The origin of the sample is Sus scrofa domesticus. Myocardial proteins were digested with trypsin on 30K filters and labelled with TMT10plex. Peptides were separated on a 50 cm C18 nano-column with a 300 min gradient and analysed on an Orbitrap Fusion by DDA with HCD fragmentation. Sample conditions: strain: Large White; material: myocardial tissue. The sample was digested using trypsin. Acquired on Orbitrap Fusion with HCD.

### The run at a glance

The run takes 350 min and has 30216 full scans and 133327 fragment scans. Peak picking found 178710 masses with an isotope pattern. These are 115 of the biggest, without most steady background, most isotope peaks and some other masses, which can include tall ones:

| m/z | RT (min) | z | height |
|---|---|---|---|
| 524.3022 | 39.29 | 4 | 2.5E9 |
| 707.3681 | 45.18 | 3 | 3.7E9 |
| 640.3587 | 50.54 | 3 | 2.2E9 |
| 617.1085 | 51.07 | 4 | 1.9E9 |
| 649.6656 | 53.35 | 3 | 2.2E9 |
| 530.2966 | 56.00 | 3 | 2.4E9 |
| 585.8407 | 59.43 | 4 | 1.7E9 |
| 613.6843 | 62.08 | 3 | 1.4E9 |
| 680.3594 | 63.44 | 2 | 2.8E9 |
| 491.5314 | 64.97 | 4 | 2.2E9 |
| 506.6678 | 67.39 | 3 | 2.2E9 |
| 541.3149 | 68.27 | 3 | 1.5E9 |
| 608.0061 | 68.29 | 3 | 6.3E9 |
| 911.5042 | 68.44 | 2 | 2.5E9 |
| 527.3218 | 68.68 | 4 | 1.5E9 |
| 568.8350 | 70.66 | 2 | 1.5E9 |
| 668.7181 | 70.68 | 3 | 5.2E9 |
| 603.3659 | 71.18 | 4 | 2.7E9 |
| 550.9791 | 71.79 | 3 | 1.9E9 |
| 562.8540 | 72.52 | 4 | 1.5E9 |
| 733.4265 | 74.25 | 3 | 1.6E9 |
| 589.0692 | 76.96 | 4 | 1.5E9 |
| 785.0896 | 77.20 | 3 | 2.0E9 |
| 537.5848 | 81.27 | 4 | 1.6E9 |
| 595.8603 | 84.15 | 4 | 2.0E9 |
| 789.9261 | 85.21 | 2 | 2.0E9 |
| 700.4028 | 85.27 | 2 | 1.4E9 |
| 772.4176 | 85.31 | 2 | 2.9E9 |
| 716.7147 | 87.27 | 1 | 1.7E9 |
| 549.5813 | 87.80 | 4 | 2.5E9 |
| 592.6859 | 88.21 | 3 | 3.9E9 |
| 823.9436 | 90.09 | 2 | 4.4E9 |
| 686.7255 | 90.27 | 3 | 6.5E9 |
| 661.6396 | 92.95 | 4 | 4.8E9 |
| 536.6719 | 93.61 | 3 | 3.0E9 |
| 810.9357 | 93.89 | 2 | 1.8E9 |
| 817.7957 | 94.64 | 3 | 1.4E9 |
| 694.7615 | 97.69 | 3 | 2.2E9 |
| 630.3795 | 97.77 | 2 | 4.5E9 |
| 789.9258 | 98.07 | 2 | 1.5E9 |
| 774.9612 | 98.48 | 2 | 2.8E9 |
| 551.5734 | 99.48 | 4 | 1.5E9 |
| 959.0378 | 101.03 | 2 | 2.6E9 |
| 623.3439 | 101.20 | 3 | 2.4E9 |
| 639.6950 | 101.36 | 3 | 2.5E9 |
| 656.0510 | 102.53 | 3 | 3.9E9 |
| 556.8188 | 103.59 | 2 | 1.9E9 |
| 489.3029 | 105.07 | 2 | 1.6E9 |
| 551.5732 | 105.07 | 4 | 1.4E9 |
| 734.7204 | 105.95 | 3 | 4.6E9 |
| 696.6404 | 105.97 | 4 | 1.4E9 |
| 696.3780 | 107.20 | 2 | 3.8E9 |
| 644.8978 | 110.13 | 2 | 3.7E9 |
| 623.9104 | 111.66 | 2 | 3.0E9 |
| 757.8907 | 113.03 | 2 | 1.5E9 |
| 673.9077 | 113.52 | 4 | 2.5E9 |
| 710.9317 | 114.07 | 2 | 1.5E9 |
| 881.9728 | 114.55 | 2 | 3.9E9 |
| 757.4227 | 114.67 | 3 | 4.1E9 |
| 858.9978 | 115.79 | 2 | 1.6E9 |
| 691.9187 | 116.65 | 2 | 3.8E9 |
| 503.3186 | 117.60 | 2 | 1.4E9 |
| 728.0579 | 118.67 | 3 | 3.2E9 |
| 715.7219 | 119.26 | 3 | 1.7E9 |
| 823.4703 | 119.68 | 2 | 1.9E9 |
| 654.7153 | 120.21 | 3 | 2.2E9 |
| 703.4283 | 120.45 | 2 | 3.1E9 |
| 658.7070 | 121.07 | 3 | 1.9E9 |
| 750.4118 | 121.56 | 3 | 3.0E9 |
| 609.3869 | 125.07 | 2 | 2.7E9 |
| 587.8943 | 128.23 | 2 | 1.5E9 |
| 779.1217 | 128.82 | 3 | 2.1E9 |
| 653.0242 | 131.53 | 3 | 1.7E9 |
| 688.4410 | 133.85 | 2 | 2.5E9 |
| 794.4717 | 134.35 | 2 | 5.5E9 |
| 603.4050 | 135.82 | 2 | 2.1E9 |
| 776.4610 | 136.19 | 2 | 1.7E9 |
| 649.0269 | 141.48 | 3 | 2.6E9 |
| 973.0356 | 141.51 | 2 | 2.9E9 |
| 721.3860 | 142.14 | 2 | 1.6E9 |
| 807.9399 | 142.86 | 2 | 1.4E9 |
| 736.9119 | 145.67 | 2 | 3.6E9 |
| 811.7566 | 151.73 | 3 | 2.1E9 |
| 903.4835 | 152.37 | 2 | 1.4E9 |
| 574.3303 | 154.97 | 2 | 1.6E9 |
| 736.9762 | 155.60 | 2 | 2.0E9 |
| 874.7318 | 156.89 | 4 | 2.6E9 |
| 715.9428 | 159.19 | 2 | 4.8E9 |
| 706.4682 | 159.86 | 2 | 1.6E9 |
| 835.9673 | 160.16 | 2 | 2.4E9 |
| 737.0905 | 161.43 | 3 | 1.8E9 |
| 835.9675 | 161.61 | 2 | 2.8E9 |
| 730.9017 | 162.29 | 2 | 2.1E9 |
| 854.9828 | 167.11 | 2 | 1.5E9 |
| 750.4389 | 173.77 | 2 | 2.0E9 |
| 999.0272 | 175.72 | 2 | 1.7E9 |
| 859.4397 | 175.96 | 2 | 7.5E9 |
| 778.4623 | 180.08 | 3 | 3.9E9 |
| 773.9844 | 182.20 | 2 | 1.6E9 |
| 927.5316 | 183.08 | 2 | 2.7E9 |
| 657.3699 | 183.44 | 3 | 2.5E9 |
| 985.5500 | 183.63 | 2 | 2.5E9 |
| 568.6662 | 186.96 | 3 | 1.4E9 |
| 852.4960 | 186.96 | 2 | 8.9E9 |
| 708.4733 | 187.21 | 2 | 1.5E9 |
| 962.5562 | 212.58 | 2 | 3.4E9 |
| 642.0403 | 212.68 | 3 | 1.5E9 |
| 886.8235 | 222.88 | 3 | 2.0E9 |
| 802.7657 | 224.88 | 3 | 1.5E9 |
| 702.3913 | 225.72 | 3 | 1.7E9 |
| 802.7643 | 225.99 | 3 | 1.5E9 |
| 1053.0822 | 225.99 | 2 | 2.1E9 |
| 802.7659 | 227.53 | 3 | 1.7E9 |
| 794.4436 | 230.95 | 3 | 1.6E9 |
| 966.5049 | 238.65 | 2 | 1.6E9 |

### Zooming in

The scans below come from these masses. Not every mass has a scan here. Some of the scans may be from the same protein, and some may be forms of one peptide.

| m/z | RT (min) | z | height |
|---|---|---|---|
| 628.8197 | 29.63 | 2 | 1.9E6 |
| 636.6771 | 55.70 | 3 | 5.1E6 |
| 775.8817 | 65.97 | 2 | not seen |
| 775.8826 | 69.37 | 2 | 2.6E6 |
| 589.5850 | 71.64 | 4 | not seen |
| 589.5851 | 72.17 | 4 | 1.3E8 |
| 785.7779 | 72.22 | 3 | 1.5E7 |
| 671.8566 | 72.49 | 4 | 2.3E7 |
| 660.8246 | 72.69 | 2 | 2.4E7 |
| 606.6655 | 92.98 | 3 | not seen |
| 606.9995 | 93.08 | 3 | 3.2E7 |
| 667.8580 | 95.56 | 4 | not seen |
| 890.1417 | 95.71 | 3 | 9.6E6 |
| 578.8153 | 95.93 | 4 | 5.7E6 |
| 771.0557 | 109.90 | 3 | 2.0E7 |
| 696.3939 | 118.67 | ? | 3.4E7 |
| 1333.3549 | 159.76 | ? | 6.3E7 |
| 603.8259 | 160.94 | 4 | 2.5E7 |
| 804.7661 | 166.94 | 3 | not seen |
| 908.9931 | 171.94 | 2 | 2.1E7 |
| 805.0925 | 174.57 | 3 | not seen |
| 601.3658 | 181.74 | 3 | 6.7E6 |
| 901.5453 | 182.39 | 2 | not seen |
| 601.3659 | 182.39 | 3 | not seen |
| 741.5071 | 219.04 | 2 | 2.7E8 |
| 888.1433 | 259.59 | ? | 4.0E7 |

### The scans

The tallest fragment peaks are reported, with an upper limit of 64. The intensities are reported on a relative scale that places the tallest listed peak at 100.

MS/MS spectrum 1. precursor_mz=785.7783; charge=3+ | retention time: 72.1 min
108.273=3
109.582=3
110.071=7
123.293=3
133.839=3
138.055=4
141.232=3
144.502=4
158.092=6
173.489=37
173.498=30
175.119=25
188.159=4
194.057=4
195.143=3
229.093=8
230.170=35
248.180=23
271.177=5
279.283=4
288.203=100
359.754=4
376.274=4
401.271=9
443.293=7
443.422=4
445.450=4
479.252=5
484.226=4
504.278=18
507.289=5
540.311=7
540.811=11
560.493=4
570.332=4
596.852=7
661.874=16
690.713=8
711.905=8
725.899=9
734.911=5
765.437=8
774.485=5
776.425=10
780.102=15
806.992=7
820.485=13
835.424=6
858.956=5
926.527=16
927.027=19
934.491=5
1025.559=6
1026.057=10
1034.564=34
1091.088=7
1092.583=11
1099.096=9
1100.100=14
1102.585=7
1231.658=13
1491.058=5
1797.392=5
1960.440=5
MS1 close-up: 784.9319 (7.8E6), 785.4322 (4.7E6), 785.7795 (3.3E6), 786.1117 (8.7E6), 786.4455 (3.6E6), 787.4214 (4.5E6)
What each peak is: y1 (175.119), y2 (288.203), y4 (504.278), y13 2+ (858.956), b2 (443.293), b11 2+ (820.485), b13 2+ (926.527), b15 2+ (1034.564), y1-NH3 (158.092), y2-NH3 (271.177), b15-H2O 2+ (1025.559), b15-NH3 2+ (1026.057), parent-NH3 3+ (780.102), intact tag (230.170), b13 2+ M+1 (927.027)
Ranked matches:
* [TMT6plex]-GRPVPSVSWSK[TMT6plex]PDTDLR | 90%
From: Titin (A0A8D1CN76)

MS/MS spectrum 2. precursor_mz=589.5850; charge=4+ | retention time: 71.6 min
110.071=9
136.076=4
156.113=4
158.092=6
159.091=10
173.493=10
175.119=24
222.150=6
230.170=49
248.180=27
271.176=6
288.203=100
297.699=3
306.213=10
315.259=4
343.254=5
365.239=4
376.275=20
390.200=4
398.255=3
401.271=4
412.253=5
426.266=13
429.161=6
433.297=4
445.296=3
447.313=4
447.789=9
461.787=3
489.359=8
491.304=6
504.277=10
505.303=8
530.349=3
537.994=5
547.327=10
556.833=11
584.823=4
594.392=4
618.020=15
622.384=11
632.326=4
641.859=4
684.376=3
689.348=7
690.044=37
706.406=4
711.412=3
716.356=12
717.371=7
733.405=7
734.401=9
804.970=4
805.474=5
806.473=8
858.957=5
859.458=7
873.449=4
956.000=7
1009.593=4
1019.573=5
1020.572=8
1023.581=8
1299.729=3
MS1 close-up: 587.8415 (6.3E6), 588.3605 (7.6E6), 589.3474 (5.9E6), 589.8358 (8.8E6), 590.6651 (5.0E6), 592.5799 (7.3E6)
Same neutral mass as scan 1, at another charge. The peaks in common include that scan's y1, y2, y4 and y13 2+.
What each peak is: y1 (175.119), y2 (288.203), y4 (504.277), y6 (716.356), y13 2+ (858.957), b2 2+ (222.150), b6 2+ (412.253), b7 2+ (461.787), b8 (1009.593), b8 2+ (505.303), b10 2+ (641.859), b11 3+ (547.327), b13 3+ (618.020), b15 3+ (690.044), y1-NH3 (158.092), y2-NH3 (271.176), b2-NH3 (426.266), b4-NH3 (622.384), b6-NH3 (806.473), int(PDTD) (429.161), int(SK[TMT6plex]) (445.296), immonium W (159.091), intact tag (230.170), y13 2+ M+1 (859.458)
Ranked matches:
* [TMT6plex]-GRPVPSVSWSK[TMT6plex]PDTDLR | 99%
From: Titin (A0A8D1CN76)

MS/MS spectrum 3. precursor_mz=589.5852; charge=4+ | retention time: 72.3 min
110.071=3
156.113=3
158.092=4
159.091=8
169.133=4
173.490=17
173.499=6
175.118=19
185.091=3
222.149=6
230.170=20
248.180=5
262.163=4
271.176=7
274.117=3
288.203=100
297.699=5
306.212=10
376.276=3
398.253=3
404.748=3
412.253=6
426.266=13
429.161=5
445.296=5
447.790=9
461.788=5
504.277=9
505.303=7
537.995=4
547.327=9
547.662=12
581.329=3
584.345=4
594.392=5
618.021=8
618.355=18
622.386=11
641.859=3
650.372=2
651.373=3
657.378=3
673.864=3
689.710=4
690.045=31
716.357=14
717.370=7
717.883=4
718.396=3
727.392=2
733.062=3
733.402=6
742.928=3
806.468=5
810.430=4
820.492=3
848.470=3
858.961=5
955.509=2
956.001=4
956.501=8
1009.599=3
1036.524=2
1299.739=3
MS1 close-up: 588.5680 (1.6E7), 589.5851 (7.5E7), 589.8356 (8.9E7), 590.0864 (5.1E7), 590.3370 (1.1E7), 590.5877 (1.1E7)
The same precursor as scan 2. Shared peaks include that scan's b11 3+, b13 3+, b15 3+, y1, y2, y4, y6 and y13 2+.
What each peak is: y1 (175.118), y2 (288.203), y4 (504.277), y6 (716.357), y9 2+ (673.864), y12 2+ (810.430), y13 2+ (858.961), b2 2+ (222.149), b6 2+ (412.253), b7 2+ (461.788), b8 (1009.599), b8 2+ (505.303), b10 2+ (641.859), b11 2+ (820.492), b11 3+ (547.327), b13 3+ (618.021), b15 3+ (690.045), y1-NH3 (158.092), y2-NH3 (271.176), b2-NH3 (426.266), b3-NH3 2+ (262.163), b4-NH3 (622.386), b6-NH3 (806.468), int(PS) (185.091), int(SW) (274.117), int(PDTD) (429.161), int(SK[TMT6plex]) (445.296), int(SK[TMT6plex]PD) (657.378), immonium W (159.091), intact tag (230.170), b11 3+ M+1 (547.662)
Ranked matches:
* [TMT6plex]-GRPVPSVSWSK[TMT6plex]PDTDLR | 99%
From: Titin (A0A8D1CN76)

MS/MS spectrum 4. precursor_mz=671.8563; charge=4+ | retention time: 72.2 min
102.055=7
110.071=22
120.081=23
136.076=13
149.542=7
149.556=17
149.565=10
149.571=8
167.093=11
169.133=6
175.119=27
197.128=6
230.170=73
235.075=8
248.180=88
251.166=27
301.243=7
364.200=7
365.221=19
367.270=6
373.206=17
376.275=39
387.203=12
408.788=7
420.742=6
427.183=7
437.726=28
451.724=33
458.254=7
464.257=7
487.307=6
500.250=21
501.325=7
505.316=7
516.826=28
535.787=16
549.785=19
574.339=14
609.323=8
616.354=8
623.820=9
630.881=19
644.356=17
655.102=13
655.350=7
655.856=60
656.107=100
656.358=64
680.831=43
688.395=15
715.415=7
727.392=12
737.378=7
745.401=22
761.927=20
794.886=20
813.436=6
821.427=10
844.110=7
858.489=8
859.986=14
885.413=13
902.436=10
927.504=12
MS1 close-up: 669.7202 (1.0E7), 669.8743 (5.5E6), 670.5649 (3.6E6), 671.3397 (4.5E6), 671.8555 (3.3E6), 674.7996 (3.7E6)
What each peak is: y1 (376.275), y2 2+ (367.270), b3 (644.356), b4 2+ (387.203), b5 (902.436), b5 2+ (451.724), b6 2+ (500.250), b7 2+ (549.785), b9 2+ (680.831), b10 2+ (737.378), b11 2+ (794.886), b5-NH3 (885.413), parent-CH4SO 4+ (655.856), immonium E (102.055), immonium F (120.081), intact tag (230.170), parent-CH4SO 4+ M+1 (656.107), parent-CH4SO 4+ M+2 (656.358)
Ranked matches:
* [TMT6plex]-EREEEPVFDLDSEM[Oxidation]K[TMT6plex]K[TMT6plex] | 99%
From: Titin (A0A8D1CN76)

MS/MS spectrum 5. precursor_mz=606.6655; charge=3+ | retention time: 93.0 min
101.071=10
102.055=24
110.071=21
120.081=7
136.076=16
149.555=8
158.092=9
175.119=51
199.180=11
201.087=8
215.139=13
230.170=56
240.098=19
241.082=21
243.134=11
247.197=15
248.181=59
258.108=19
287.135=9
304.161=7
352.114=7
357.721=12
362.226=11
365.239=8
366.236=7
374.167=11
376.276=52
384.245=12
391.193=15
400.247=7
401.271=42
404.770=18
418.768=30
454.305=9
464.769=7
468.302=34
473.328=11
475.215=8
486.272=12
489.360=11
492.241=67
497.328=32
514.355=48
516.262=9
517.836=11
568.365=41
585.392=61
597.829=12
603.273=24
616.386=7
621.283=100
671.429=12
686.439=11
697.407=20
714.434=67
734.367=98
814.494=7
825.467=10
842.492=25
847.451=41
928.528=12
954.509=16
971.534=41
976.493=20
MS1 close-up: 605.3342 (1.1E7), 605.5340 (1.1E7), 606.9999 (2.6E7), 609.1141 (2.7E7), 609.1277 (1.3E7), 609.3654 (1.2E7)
What each peak is: y1 (175.119), y3 2+ (243.134), b4 (671.429), b6 (928.528), y1-NH3 (158.092), immonium Q (101.071), immonium E (102.055), immonium F (120.081), immonium Y (136.076), intact tag (230.170)
Ranked matches:
* [TMT6plex]-ITNLQEGAIYYFR as its M+1 isotope | 40%
From: Titin (A0A8D1CN76), if the peptide is right

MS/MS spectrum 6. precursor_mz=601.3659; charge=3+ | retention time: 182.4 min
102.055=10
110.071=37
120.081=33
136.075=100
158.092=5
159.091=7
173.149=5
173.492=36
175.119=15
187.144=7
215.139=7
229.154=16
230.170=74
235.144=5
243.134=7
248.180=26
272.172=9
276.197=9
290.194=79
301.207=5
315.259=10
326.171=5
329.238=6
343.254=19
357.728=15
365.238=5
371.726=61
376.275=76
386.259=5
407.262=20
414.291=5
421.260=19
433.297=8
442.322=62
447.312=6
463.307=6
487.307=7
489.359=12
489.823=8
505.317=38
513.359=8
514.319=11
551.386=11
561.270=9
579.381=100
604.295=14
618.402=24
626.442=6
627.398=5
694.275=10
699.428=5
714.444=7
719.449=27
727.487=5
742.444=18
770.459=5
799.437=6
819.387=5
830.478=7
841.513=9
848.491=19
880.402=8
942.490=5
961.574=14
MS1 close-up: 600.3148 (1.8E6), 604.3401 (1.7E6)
What each peak is: y1 (376.275), y2 (505.317), y3 (618.402), y4 (719.449), y5 (848.491), y6 (961.574), b1 (343.254), b2 (442.322), b3 (579.381), b3 2+ (290.194), b4 (742.444), b4 2+ (371.726), b5 (841.513), b5 2+ (421.260), y2-H2O (487.307), y5-H2O (830.478), a1 (315.259), a3 (551.386), a4 (714.444), int(TL-CO) (187.144), int(TL) (215.139), int(IE) (243.134), immonium E (102.055), immonium H (110.071), immonium Y (136.075), intact tag (230.170)
Ranked matches:
* [TMT6plex]-IVHYVIETLEK[TMT6plex] | 99%
From: Titin (A0A8D1CN76)

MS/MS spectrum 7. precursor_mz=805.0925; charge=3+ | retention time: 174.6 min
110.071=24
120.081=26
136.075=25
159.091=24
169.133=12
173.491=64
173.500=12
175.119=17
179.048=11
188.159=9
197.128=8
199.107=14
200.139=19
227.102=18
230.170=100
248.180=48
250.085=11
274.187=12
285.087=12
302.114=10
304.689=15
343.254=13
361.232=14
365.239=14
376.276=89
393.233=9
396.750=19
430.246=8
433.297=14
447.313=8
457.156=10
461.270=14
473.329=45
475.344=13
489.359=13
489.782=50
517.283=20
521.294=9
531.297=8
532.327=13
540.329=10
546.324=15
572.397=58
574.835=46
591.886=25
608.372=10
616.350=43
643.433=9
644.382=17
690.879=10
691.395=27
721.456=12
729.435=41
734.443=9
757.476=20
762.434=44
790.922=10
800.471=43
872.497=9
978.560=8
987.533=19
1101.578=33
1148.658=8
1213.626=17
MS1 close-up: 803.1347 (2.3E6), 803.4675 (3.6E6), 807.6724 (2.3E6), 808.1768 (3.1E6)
What each peak is: y1 (376.276), y2 (475.344), y3 (572.397), y4 (643.433), y6 (757.476), y7 (872.497), y8 (987.533), y10 (1213.626), b3 (517.283), b4 (616.350), b5 (729.435), b6 (800.471), b8 (1101.578), int(PEN[Deamidated]D) (457.156), immonium W (159.091), intact tag (230.170)
Ranked matches:
* [TMT6plex]-ESAVLAWDVPEN[Deamidated]DGGAPVK[TMT6plex] | 99%
From: Titin (A0A8D1CN76)

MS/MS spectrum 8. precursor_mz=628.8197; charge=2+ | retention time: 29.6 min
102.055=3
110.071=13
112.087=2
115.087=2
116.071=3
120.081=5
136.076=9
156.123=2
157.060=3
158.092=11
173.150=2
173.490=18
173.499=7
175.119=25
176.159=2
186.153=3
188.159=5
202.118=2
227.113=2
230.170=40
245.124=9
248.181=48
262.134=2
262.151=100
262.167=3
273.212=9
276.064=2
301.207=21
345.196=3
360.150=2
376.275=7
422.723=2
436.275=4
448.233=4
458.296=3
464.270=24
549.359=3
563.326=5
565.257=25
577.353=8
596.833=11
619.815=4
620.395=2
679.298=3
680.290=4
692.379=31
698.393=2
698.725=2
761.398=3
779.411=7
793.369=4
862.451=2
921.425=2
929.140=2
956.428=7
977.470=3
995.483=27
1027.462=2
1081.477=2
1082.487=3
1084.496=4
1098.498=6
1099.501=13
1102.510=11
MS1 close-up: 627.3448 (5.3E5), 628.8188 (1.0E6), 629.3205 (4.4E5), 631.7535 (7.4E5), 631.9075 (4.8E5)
What each peak is: y1 (175.119), y2 (262.151), y5 (565.257), y6 (680.290), y7 (793.369), y8 (956.428), b1 (301.207), b2 (464.270), b3 (577.353), b4 (692.379), b5 (779.411), b7 (995.483), y1-NH3 (158.092), y2-NH3 (245.124), y3-NH3 (360.150), b5-H2O (761.398), b6-H2O (862.451), b7-H2O (977.470), a1 (273.212), a2 (436.275), a3 (549.359), parent-H2O 2+ (619.815), immonium R-NH3 (112.087), immonium Y (136.076), intact tag (230.170)
Ranked matches:
* [TMT6plex]-AYIDSTDSR | 99%
From: Titin (A0A8D1CN76)

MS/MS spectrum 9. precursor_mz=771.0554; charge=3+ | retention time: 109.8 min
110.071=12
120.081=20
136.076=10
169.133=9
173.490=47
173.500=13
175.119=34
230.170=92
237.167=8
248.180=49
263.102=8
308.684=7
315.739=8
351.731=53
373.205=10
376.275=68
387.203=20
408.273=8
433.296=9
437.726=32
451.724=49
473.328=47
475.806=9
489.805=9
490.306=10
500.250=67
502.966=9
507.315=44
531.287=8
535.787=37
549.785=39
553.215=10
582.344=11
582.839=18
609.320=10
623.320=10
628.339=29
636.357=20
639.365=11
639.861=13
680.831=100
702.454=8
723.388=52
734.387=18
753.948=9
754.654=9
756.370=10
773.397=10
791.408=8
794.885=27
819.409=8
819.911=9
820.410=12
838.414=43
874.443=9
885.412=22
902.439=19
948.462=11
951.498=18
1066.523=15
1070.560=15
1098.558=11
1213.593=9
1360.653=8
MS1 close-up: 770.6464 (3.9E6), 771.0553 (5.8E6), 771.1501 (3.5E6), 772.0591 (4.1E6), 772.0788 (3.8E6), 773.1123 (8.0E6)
Against scan 4, this peptide measures about 373.25 Da lighter. Shared peaks include that scan's b4 2+, b5, b5 2+, b6 2+, b7 2+, b9 2+, b11 2+ and y1.
What each peak is: y1 (376.275), y2 (507.315), y3 (636.357), y4 (723.388), y5 (838.414), y6 (951.498), y7 (1066.523), y8 (1213.593), b4 (773.397), b4 2+ (387.203), b5 (902.439), b5 2+ (451.724), b6 2+ (500.250), b7 (1098.558), b7 2+ (549.785), b8 2+ (623.320), b9 (1360.653), b9 2+ (680.831), b11 2+ (794.885), y5-H2O (820.410), b4-NH3 (756.370), b5-NH3 (885.412), a5 (874.443), a7 (1070.560), int(FD) (263.102), immonium F (120.081), intact tag (230.170)
Ranked matches:
* [TMT6plex]-EREEEPVFDLDSEMK[TMT6plex] | 99%
From: Titin (A0A8D1CN76)

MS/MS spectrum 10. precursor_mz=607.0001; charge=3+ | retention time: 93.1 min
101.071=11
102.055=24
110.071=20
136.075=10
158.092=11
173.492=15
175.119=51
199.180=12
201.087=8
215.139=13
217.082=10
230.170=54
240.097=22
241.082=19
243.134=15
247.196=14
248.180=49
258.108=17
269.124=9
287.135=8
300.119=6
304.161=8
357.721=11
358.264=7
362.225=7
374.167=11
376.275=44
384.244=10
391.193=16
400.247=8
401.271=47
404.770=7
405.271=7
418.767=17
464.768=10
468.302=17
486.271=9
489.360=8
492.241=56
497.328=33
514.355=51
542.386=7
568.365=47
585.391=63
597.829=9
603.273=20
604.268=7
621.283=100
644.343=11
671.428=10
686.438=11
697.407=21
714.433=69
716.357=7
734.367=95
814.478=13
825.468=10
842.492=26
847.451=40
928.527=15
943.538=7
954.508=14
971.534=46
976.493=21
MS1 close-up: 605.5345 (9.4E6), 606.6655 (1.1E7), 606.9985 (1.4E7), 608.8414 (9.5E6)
What each peak is: y1 (175.119), y3 2+ (243.134), b4 (671.428), b6 (928.527), y1-NH3 (158.092), immonium Q (101.071), immonium E (102.055), immonium Y (136.075), intact tag (230.170)
Ranked matches:
* [TMT6plex]-ITNLQEGAIYYFR as its M+2 isotope | 30%
From: Titin (A0A8D1CN76), if the peptide is right

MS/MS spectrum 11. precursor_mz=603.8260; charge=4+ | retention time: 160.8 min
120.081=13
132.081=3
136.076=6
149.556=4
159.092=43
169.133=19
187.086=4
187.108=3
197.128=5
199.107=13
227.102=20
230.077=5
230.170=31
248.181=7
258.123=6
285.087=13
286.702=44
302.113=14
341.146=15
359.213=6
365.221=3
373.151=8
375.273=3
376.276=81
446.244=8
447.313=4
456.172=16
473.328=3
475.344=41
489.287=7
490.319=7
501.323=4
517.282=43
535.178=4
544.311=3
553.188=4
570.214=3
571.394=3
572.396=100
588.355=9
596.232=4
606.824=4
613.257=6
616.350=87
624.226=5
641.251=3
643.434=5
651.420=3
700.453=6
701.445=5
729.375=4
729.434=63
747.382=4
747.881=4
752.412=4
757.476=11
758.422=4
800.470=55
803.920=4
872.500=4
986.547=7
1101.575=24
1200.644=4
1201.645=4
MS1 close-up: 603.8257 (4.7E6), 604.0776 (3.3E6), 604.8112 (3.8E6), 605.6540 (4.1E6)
Compared with scan 7, this peptide measures about 0.98 Da lighter. Recurring here: scan 7's b6, b8, y1, y2, y3, y4, y6 and y7.
What each peak is: y1 (376.276), y2 (475.344), y3 (572.396), y3 2+ (286.702), y4 (643.434), y5 (700.453), y6 (757.476), y7 (872.500), y10 2+ (606.824), b1 (359.213), b2 (446.244), b3 (517.282), b4 (616.350), b5 (729.434), b6 (800.470), b7 (986.547), b8 (1101.575), b9 (1200.644), a3 (489.287), a4 (588.355), int(VP-CO) (169.133), int(VP) (197.128), int(PE-CO) (199.107), int(PE) (227.102), int(ND) (230.077), int(AW) (258.123), int(WD) (302.113), int(PEN) (341.146), int(AWD) (373.151), int(PEND) (456.172), int(PENDGG) (570.214), immonium W (159.092), intact tag (230.170), b9 M+1 (1201.645)
Ranked matches:
* [TMT6plex]-ESAVLAWDVPENDGGAPVK[TMT6plex] | 99%
From: Titin (A0A8D1CN76)

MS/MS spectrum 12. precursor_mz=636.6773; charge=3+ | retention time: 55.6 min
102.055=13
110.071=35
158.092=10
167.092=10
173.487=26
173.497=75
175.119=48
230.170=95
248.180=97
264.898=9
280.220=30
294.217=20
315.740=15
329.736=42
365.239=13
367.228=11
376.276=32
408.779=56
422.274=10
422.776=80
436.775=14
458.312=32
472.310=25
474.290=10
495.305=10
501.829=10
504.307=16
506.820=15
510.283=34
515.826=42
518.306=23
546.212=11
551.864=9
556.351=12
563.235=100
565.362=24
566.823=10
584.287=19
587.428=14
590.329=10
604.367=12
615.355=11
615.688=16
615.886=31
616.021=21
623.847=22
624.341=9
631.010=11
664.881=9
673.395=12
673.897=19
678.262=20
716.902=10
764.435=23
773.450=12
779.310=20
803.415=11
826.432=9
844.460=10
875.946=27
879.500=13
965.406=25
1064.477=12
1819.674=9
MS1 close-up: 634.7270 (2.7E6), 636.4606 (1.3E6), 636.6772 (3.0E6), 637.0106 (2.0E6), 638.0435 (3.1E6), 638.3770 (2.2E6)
What each peak is: y1 (175.119), y4 (563.235), y5 (678.262), y6 (779.310), y8 (965.406), y9 (1064.477), b1 (587.428), b1 2+ (294.217), b2 2+ (329.736), b3 2+ (422.776), b4 2+ (472.310), b5 2+ (515.826), b6 2+ (565.362), b7 2+ (615.886), b8 2+ (673.395), y1-NH3 (158.092), y4-NH3 (546.212), b5-H2O 2+ (506.820), b6-H2O 2+ (556.351), b8-NH3 2+ (664.881), intact tag (230.170), b8 2+ M+1 (673.897)
Ranked matches:
* [TMT6plex]-K[TMT6plex]AWVSVTN[Deamidated]NC[Carbamidomethyl]NR | 99%
From: Titin (A0A8D1CN76)

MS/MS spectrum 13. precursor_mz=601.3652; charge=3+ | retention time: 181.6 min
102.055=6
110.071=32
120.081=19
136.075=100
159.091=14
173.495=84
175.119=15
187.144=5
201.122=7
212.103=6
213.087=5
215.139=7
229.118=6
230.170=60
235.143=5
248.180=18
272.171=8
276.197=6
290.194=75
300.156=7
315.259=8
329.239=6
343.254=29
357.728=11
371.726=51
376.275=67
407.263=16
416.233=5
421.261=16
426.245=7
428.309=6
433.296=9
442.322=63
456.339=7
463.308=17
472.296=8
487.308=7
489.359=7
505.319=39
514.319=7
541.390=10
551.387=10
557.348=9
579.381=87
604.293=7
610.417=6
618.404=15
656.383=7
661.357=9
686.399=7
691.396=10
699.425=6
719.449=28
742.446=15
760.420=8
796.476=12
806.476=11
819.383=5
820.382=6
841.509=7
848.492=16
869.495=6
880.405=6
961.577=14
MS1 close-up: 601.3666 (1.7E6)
Same precursor as scan 6. The peaks in common include that scan's b5, b5 2+, y1, y2, y3, y4, y5 and y6.
What each peak is: y1 (376.275), y2 (505.319), y3 (618.404), y4 (719.449), y5 (848.492), y6 (961.577), b1 (343.254), b2 (442.322), b3 (579.381), b3 2+ (290.194), b4 (742.446), b4 2+ (371.726), b5 (841.509), b5 2+ (421.261), y2-H2O (487.308), y5-NH3 2+ (416.233), a1 (315.259), a3 (551.387), int(TL-CO) (187.144), int(TL) (215.139), immonium E (102.055), immonium H (110.071), immonium Y (136.075), intact tag (230.170)
Ranked matches:
* [TMT6plex]-IVHYVIETLEK[TMT6plex] | 99%
From: Titin (A0A8D1CN76)

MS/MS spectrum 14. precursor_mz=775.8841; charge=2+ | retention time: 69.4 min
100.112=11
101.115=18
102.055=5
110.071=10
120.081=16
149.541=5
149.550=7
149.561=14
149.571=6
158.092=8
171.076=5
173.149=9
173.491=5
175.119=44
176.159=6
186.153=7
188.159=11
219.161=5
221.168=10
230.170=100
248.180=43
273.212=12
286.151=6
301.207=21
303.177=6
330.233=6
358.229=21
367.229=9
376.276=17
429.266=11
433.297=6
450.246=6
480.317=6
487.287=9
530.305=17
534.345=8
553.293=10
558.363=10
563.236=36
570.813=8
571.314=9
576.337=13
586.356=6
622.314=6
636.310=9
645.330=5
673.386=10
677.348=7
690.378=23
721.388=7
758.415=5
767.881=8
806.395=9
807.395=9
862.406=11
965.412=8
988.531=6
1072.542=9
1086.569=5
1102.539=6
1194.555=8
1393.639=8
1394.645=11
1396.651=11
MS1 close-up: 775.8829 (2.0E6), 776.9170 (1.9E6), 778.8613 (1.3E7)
Compared with scan 12, the neutral mass is about 357.26 Da lighter. Recurring here: that scan's y1, y4 and y8.
What each peak is: y1 (175.119), y4 (563.236), y8 (965.412), b1 (301.207), b2 (487.287), b3 (586.356), b4 (673.386), b7 (988.531), y1-NH3 (158.092), a1 (273.212), a3 (558.363), intact tag (230.170)
Ranked matches:
* [TMT6plex]-AWVSVTN[Deamidated]NC[Carbamidomethyl]NR | 98%
From: Titin (A0A8D1CN76)

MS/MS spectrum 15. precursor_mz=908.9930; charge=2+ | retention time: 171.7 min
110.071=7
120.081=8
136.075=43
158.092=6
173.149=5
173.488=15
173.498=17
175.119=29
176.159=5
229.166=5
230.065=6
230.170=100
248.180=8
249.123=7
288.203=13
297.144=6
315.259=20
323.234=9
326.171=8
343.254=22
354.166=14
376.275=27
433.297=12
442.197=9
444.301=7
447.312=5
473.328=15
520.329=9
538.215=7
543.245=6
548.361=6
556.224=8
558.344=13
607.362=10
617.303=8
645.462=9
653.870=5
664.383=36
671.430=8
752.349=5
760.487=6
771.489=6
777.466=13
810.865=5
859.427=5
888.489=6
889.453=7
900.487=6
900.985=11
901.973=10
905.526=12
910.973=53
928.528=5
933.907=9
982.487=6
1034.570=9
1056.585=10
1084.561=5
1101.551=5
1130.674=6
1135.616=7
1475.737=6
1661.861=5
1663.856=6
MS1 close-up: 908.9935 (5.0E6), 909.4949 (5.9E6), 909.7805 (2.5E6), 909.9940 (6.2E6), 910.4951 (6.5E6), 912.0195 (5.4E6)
What each peak is: y1 (175.119), y7 (889.453), b1 (343.254), b2 (444.301), b3 (558.344), b4 (671.430), b6 (928.528), b8 (1056.585), y1-NH3 (158.092), a1 (315.259), parent-NH3 2+ (900.487), immonium F (120.081), immonium Y (136.075), intact tag (230.170), parent-NH3 2+ M+1 (900.985)
Ranked matches:
* [TMT6plex]-ITNLQEGAIYYFR | 99%
From: Titin (A0A8D1CN76)

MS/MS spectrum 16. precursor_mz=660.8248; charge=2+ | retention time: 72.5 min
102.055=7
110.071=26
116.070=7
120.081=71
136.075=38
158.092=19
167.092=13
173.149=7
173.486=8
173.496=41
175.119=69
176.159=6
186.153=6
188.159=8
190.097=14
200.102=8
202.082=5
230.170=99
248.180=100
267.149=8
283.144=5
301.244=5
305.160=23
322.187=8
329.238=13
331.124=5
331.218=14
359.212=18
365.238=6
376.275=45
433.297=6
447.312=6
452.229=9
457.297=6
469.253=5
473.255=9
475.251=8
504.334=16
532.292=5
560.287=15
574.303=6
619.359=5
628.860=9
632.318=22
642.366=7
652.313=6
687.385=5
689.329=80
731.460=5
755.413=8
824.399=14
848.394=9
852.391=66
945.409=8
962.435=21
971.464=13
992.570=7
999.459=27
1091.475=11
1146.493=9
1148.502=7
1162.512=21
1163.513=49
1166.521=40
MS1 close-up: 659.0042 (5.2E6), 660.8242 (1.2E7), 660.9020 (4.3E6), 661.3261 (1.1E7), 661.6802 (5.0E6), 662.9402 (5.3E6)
What each peak is: y1 (175.119), y2 (322.187), y3 (469.253), y4 (632.318), y6 (848.394), y7 (962.435), b1 (359.212), b2 (473.255), b3 (560.287), b4 (689.329), b5 (852.391), b6 (999.459), y1-NH3 (158.092), y2-NH3 (305.160), y3-NH3 (452.229), y7-NH3 (945.409), a1 (331.218), a3 (532.292), a5 (824.399), a6 (971.464), parent-NH3 2+ (652.313), int(NS) (202.082), int(NSE) (331.124), immonium E (102.055), immonium F (120.081), immonium Y (136.075), intact tag (230.170)
Ranked matches:
* [TMT6plex]-ENSEYFFR | 99%
From: Titin (A0A8D1CN76)

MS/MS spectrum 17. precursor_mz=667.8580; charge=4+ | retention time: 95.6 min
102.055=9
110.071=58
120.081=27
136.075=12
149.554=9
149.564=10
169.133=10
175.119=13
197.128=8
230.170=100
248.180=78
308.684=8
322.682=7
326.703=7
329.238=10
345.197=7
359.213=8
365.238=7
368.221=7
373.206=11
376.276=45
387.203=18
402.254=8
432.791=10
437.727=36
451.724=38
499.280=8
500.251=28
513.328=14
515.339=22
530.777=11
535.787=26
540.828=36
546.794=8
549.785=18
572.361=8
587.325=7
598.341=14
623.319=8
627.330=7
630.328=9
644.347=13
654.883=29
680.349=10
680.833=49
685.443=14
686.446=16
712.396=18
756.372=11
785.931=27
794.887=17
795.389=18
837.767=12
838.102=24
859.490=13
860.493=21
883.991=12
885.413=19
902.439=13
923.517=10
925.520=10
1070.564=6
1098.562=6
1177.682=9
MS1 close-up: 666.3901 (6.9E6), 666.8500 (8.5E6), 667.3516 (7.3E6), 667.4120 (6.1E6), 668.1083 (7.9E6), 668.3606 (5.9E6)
Against scan 4, the neutral mass is about 15.99 Da lighter. Recurring here: that scan's b4 2+, b5, b5 2+, b6 2+, b7 2+, b9 2+, b11 2+ and y1.
What each peak is: y1 (376.276), y3 2+ (432.791), y5 2+ (540.828), y6 2+ (598.341), y7 2+ (654.883), y8 2+ (712.396), y9 2+ (785.931), y11 2+ (883.991), b1 (359.213), b3 2+ (322.682), b4 2+ (387.203), b5 (902.439), b5 2+ (451.724), b6 2+ (500.251), b7 (1098.562), b7 2+ (549.785), b8 2+ (623.319), b9 2+ (680.833), b11 2+ (794.887), b3-NH3 (627.330), b4-NH3 (756.372), b5-NH3 (885.413), a7 (1070.564), int(PV-CO) (169.133), int(PV) (197.128), immonium E (102.055), immonium F (120.081), intact tag (230.170), b11 2+ M+1 (795.389)
Ranked matches:
* [TMT6plex]-EREEEPVFDLDSEMK[TMT6plex]K[TMT6plex] | 99%
From: Titin (A0A8D1CN76)

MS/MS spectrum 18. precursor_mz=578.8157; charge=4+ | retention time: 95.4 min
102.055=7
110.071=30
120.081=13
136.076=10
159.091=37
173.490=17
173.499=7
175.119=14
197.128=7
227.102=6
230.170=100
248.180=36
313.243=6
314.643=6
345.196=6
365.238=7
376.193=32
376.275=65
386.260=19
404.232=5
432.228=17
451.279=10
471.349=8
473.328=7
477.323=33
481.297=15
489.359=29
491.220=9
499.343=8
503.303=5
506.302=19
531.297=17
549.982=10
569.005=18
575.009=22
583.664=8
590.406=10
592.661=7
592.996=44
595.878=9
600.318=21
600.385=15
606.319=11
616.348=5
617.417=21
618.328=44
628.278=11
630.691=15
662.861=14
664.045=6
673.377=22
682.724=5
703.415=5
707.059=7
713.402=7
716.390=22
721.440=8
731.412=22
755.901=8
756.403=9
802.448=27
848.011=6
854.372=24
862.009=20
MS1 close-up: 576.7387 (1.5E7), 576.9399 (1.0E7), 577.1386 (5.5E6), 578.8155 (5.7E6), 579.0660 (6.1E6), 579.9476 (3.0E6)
What each peak is: y1 (175.119), y4 (376.193), y5 (491.220), y6 (628.278), y6 2+ (314.643), y8 (854.372), y9 2+ (606.319), y10 2+ (662.861), y11 2+ (755.901), b1 (345.196), b2 (432.228), b3 (531.297), b4 (618.328), b5 (731.412), b6 (802.448), b4-H2O (600.318), b5-H2O (713.402), a2 (404.232), a3 (503.303), a5 (703.415), immonium E (102.055), immonium H (110.071), immonium W (159.091), intact tag (230.170), y11 2+ M+1 (756.403)
Ranked matches:
* [TMT6plex]-DSVSLAWLK[TMT6plex]PEHDGGSR | 99%
From: Titin (A0A8D1CN76)

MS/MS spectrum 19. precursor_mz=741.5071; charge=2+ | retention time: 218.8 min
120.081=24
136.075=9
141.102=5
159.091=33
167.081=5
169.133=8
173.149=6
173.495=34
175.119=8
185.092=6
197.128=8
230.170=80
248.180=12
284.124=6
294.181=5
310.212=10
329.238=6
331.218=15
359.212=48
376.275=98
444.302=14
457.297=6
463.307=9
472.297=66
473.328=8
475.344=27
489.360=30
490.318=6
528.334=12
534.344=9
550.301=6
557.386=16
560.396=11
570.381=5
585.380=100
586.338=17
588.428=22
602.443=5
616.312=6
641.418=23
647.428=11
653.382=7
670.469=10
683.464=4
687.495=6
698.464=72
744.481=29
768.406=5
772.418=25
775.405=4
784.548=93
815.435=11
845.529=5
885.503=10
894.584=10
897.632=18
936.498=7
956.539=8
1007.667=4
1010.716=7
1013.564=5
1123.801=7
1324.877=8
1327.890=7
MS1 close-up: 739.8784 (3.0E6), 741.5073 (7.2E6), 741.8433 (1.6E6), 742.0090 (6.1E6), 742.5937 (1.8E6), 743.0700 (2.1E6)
What each peak is: y1 (376.275), y2 (475.344), y3 (588.428), y4 (687.495), y5 (784.548), y6 (897.632), y7 (1010.716), y8 (1123.801), b1 (359.212), b2 (472.297), b3 (585.380), b4 (698.464), b6 (894.584), b7 (1007.667), y4-NH3 (670.469), a1 (331.218), a2 (444.302), a3 (557.386), int(PV-CO) (169.133), int(PV) (197.128), int(LPV) (310.212), intact tag (230.170)
Ranked matches:
* [TMT6plex]-ELLLPVLVK[TMT6plex] | 99%
From: Titin (A0A8D1CN76)
Apparently also in the isolation window: [TMT6plex]-QGLLPLTFADPADYNK[TMT6plex]/3 at m/z 741.08, with y2 (490.318), b3 (528.334), b4 (641.418), y3 (653.382), y4 (768.406), y6 (936.498)

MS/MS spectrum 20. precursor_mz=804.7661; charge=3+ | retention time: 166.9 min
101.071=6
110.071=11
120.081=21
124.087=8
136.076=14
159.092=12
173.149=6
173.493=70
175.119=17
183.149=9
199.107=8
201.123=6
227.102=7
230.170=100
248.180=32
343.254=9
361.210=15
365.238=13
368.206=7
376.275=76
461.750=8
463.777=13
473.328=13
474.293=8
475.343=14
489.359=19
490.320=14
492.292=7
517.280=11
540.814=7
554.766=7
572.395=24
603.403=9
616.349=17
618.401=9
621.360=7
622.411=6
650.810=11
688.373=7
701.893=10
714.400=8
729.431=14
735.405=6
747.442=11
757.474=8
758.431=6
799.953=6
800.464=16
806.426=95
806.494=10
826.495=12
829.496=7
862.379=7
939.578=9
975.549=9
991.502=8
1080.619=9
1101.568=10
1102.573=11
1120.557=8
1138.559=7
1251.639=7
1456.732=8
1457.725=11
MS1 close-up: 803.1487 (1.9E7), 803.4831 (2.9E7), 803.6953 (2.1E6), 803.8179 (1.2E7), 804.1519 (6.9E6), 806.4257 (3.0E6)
The same neutral mass as scan 11, at another charge, but 6 min later. Shared peaks include scan 11's b4, b5, b6, b8, y1, y2, y3 and y6.
What each peak is: y1 (376.275), y2 (475.343), y3 (572.395), y6 (757.474), b3 (517.280), b4 (616.349), b5 (729.431), b6 (800.464), b8 (1101.568), immonium W (159.092), intact tag (230.170), b8 M+1 (1102.573)
Ranked matches:
* [TMT6plex]-ESAVLAWDVPENDGGAPVK[TMT6plex] | 99%
From: Titin (A0A8D1CN76)

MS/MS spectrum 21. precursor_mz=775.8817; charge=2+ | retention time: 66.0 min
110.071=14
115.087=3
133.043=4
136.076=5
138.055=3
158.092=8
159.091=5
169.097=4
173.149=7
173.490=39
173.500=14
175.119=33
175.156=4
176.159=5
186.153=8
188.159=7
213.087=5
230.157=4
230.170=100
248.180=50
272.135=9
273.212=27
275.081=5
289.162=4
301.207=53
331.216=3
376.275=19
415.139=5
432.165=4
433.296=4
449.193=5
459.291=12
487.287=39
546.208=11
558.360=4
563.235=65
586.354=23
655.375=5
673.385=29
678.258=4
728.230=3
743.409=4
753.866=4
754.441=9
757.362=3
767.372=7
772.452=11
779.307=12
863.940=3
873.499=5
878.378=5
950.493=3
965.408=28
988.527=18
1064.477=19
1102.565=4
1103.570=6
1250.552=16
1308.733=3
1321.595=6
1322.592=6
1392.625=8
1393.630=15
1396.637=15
The same precursor as scan 14, but 3 min earlier. The peaks in common include that scan's b1, b2, b3, b4, b7, y1, y4 and y8.
What each peak is: y1 (175.119), y2 (289.162), y3 (449.193), y4 (563.235), y5 (678.258), y6 (779.307), y7 (878.378), y8 (965.408), y9 (1064.477), y10 (1250.552), b1 (301.207), b2 (487.287), b3 (586.354), b4 (673.385), b5 (772.452), b6 (873.499), b7 (988.527), b8 (1102.565), y1-NH3 (158.092), y2-NH3 (272.135), y3-NH3 (432.165), y4-NH3 (546.208), b4-H2O (655.375), b5-H2O (754.441), a1 (273.212), a2 (459.291), a3 (558.360), parent-NH3 2+ (767.372), int(NC[Carbamidomethyl]) (275.081), immonium C(cam) (133.043), immonium W (159.091), intact tag (230.170), b8 M+1 (1103.570)
Ranked matches:
* [TMT6plex]-AWVSVTN[Deamidated]NC[Carbamidomethyl]NR | 99%
From: Titin (A0A8D1CN76)

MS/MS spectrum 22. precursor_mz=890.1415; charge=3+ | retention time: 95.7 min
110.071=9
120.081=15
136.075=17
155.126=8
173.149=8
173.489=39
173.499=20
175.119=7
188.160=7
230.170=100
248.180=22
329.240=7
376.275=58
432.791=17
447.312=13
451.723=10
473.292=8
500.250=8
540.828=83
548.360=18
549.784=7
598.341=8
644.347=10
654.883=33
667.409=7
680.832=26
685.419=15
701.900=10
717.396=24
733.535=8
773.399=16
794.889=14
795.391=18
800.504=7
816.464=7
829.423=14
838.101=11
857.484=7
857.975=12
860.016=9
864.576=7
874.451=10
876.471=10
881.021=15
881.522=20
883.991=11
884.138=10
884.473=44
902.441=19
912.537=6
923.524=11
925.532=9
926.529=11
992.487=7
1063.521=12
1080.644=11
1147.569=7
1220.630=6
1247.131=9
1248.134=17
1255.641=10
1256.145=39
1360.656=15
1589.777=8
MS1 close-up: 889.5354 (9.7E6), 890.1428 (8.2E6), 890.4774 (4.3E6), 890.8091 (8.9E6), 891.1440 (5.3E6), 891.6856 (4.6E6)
The same neutral mass as scan 17, at another charge and at about the same time. Shared peaks include that scan's b9 2+, b11 2+, y1, y3 2+, y5 2+, y6 2+, y7 2+ and y11 2+.
What each peak is: y1 (376.275), y2 (733.535), y3 (864.576), y3 2+ (432.791), y5 (1080.644), y5 2+ (540.828), y6 2+ (598.341), y7 2+ (654.883), y11 2+ (883.991), b4 (773.399), b5 (902.441), b5 2+ (451.723), b6 2+ (500.250), b7 2+ (549.784), b9 (1360.656), b9 2+ (680.832), b11 2+ (794.889), a5 (874.451), parent-H2O 3+ (884.138), parent-NH3 3+ (884.473), immonium F (120.081), intact tag (230.170), b11 2+ M+1 (795.391)
Ranked matches:
* [TMT6plex]-EREEEPVFDLDSEMK[TMT6plex]K[TMT6plex] | 99%
From: Titin (A0A8D1CN76)

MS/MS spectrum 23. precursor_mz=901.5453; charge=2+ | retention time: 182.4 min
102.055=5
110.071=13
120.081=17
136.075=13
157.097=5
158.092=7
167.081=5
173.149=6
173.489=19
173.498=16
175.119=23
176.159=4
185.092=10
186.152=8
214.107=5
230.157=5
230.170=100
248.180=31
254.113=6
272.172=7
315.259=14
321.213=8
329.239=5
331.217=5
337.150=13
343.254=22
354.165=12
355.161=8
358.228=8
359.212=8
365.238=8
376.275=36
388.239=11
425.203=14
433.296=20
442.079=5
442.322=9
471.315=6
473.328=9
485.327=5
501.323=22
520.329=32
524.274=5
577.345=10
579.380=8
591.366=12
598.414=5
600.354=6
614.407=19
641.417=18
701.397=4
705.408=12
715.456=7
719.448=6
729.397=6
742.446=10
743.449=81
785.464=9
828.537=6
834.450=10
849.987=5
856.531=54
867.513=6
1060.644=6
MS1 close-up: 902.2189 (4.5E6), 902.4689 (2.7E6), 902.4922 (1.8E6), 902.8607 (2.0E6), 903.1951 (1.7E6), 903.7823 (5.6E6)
The same neutral mass as scan 6, in a different charge state and at about the same time. Recurring here: that scan's b1, b2, b3, b4, y1 and y4.
What each peak is: y1 (376.275), y4 (719.448), y7 (1060.644), b1 (343.254), b2 (442.322), b3 (579.380), b4 (742.446), a1 (315.259), immonium E (102.055), immonium H (110.071), immonium Y (136.075), intact tag (230.170)
Ranked matches:
* [TMT6plex]-IVHYVIETLEK[TMT6plex] | 99%
From: Titin (A0A8D1CN76)

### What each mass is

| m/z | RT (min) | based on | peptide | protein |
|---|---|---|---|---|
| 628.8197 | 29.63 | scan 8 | [TMT6plex]-AYIDSTDSR | Titin (A0A8D1CN76) |
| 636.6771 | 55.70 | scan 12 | [TMT6plex]-K[TMT6plex]AWVSVTN[Deamidated]NC[Carbamidomethyl]NR | Titin (A0A8D1CN76) |
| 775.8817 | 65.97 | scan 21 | [TMT6plex]-AWVSVTN[Deamidated]NC[Carbamidomethyl]NR | Titin (A0A8D1CN76) |
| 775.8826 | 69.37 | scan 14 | [TMT6plex]-AWVSVTN[Deamidated]NC[Carbamidomethyl]NR | Titin (A0A8D1CN76) |
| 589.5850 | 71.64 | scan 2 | [TMT6plex]-GRPVPSVSWSK[TMT6plex]PDTDLR | Titin (A0A8D1CN76) |
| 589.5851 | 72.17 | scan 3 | [TMT6plex]-GRPVPSVSWSK[TMT6plex]PDTDLR | Titin (A0A8D1CN76) |
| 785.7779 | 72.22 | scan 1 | [TMT6plex]-GRPVPSVSWSK[TMT6plex]PDTDLR | Titin (A0A8D1CN76) |
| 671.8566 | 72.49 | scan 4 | [TMT6plex]-EREEEPVFDLDSEM[Oxidation]K[TMT6plex]K[TMT6plex] | Titin (A0A8D1CN76) |
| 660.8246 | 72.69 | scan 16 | [TMT6plex]-ENSEYFFR | Titin (A0A8D1CN76) |
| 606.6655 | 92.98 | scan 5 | [TMT6plex]-ITNLQEGAIYYFR as its M+1 isotope (only a guess) | Titin (A0A8D1CN76), if the peptide is right |
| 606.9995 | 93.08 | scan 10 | [TMT6plex]-ITNLQEGAIYYFR as its M+2 isotope (only a guess) | Titin (A0A8D1CN76), if the peptide is right |
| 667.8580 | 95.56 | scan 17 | [TMT6plex]-EREEEPVFDLDSEMK[TMT6plex]K[TMT6plex] | Titin (A0A8D1CN76) |
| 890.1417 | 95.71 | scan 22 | [TMT6plex]-EREEEPVFDLDSEMK[TMT6plex]K[TMT6plex] | Titin (A0A8D1CN76) |
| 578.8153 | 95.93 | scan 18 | [TMT6plex]-DSVSLAWLK[TMT6plex]PEHDGGSR | Titin (A0A8D1CN76) |
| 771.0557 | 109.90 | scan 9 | [TMT6plex]-EREEEPVFDLDSEMK[TMT6plex] | Titin (A0A8D1CN76) |
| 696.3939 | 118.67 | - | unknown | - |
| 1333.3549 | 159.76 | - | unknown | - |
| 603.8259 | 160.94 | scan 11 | [TMT6plex]-ESAVLAWDVPENDGGAPVK[TMT6plex] | Titin (A0A8D1CN76) |
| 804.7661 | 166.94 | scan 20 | [TMT6plex]-ESAVLAWDVPENDGGAPVK[TMT6plex] | Titin (A0A8D1CN76) |
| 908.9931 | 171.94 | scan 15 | [TMT6plex]-ITNLQEGAIYYFR | Titin (A0A8D1CN76) |
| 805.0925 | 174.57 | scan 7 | [TMT6plex]-ESAVLAWDVPEN[Deamidated]DGGAPVK[TMT6plex] | Titin (A0A8D1CN76) |
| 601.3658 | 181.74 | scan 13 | [TMT6plex]-IVHYVIETLEK[TMT6plex] | Titin (A0A8D1CN76) |
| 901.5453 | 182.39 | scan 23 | [TMT6plex]-IVHYVIETLEK[TMT6plex] | Titin (A0A8D1CN76) |
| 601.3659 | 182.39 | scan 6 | [TMT6plex]-IVHYVIETLEK[TMT6plex] | Titin (A0A8D1CN76) |
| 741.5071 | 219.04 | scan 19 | [TMT6plex]-ELLLPVLVK[TMT6plex] | Titin (A0A8D1CN76) |
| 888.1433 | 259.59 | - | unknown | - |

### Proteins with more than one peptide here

- Scans 1, 2, 3, 4, 6, 7, 8, 9, 11, 12, 13, 14, 15, 16, 17, 18, 19, 20, 21, 22 and 23: 12 peptides of Titin (A0A8D1CN76). These scans cover residues 19776-19791, 19809-19825, 19828-19836, 19889-19907, 19919-19930, 19935-19947, 19986-20013, 20036-20043 and 20057-20065 of its 27023 residues. Scans 5 and 10 may belong here too.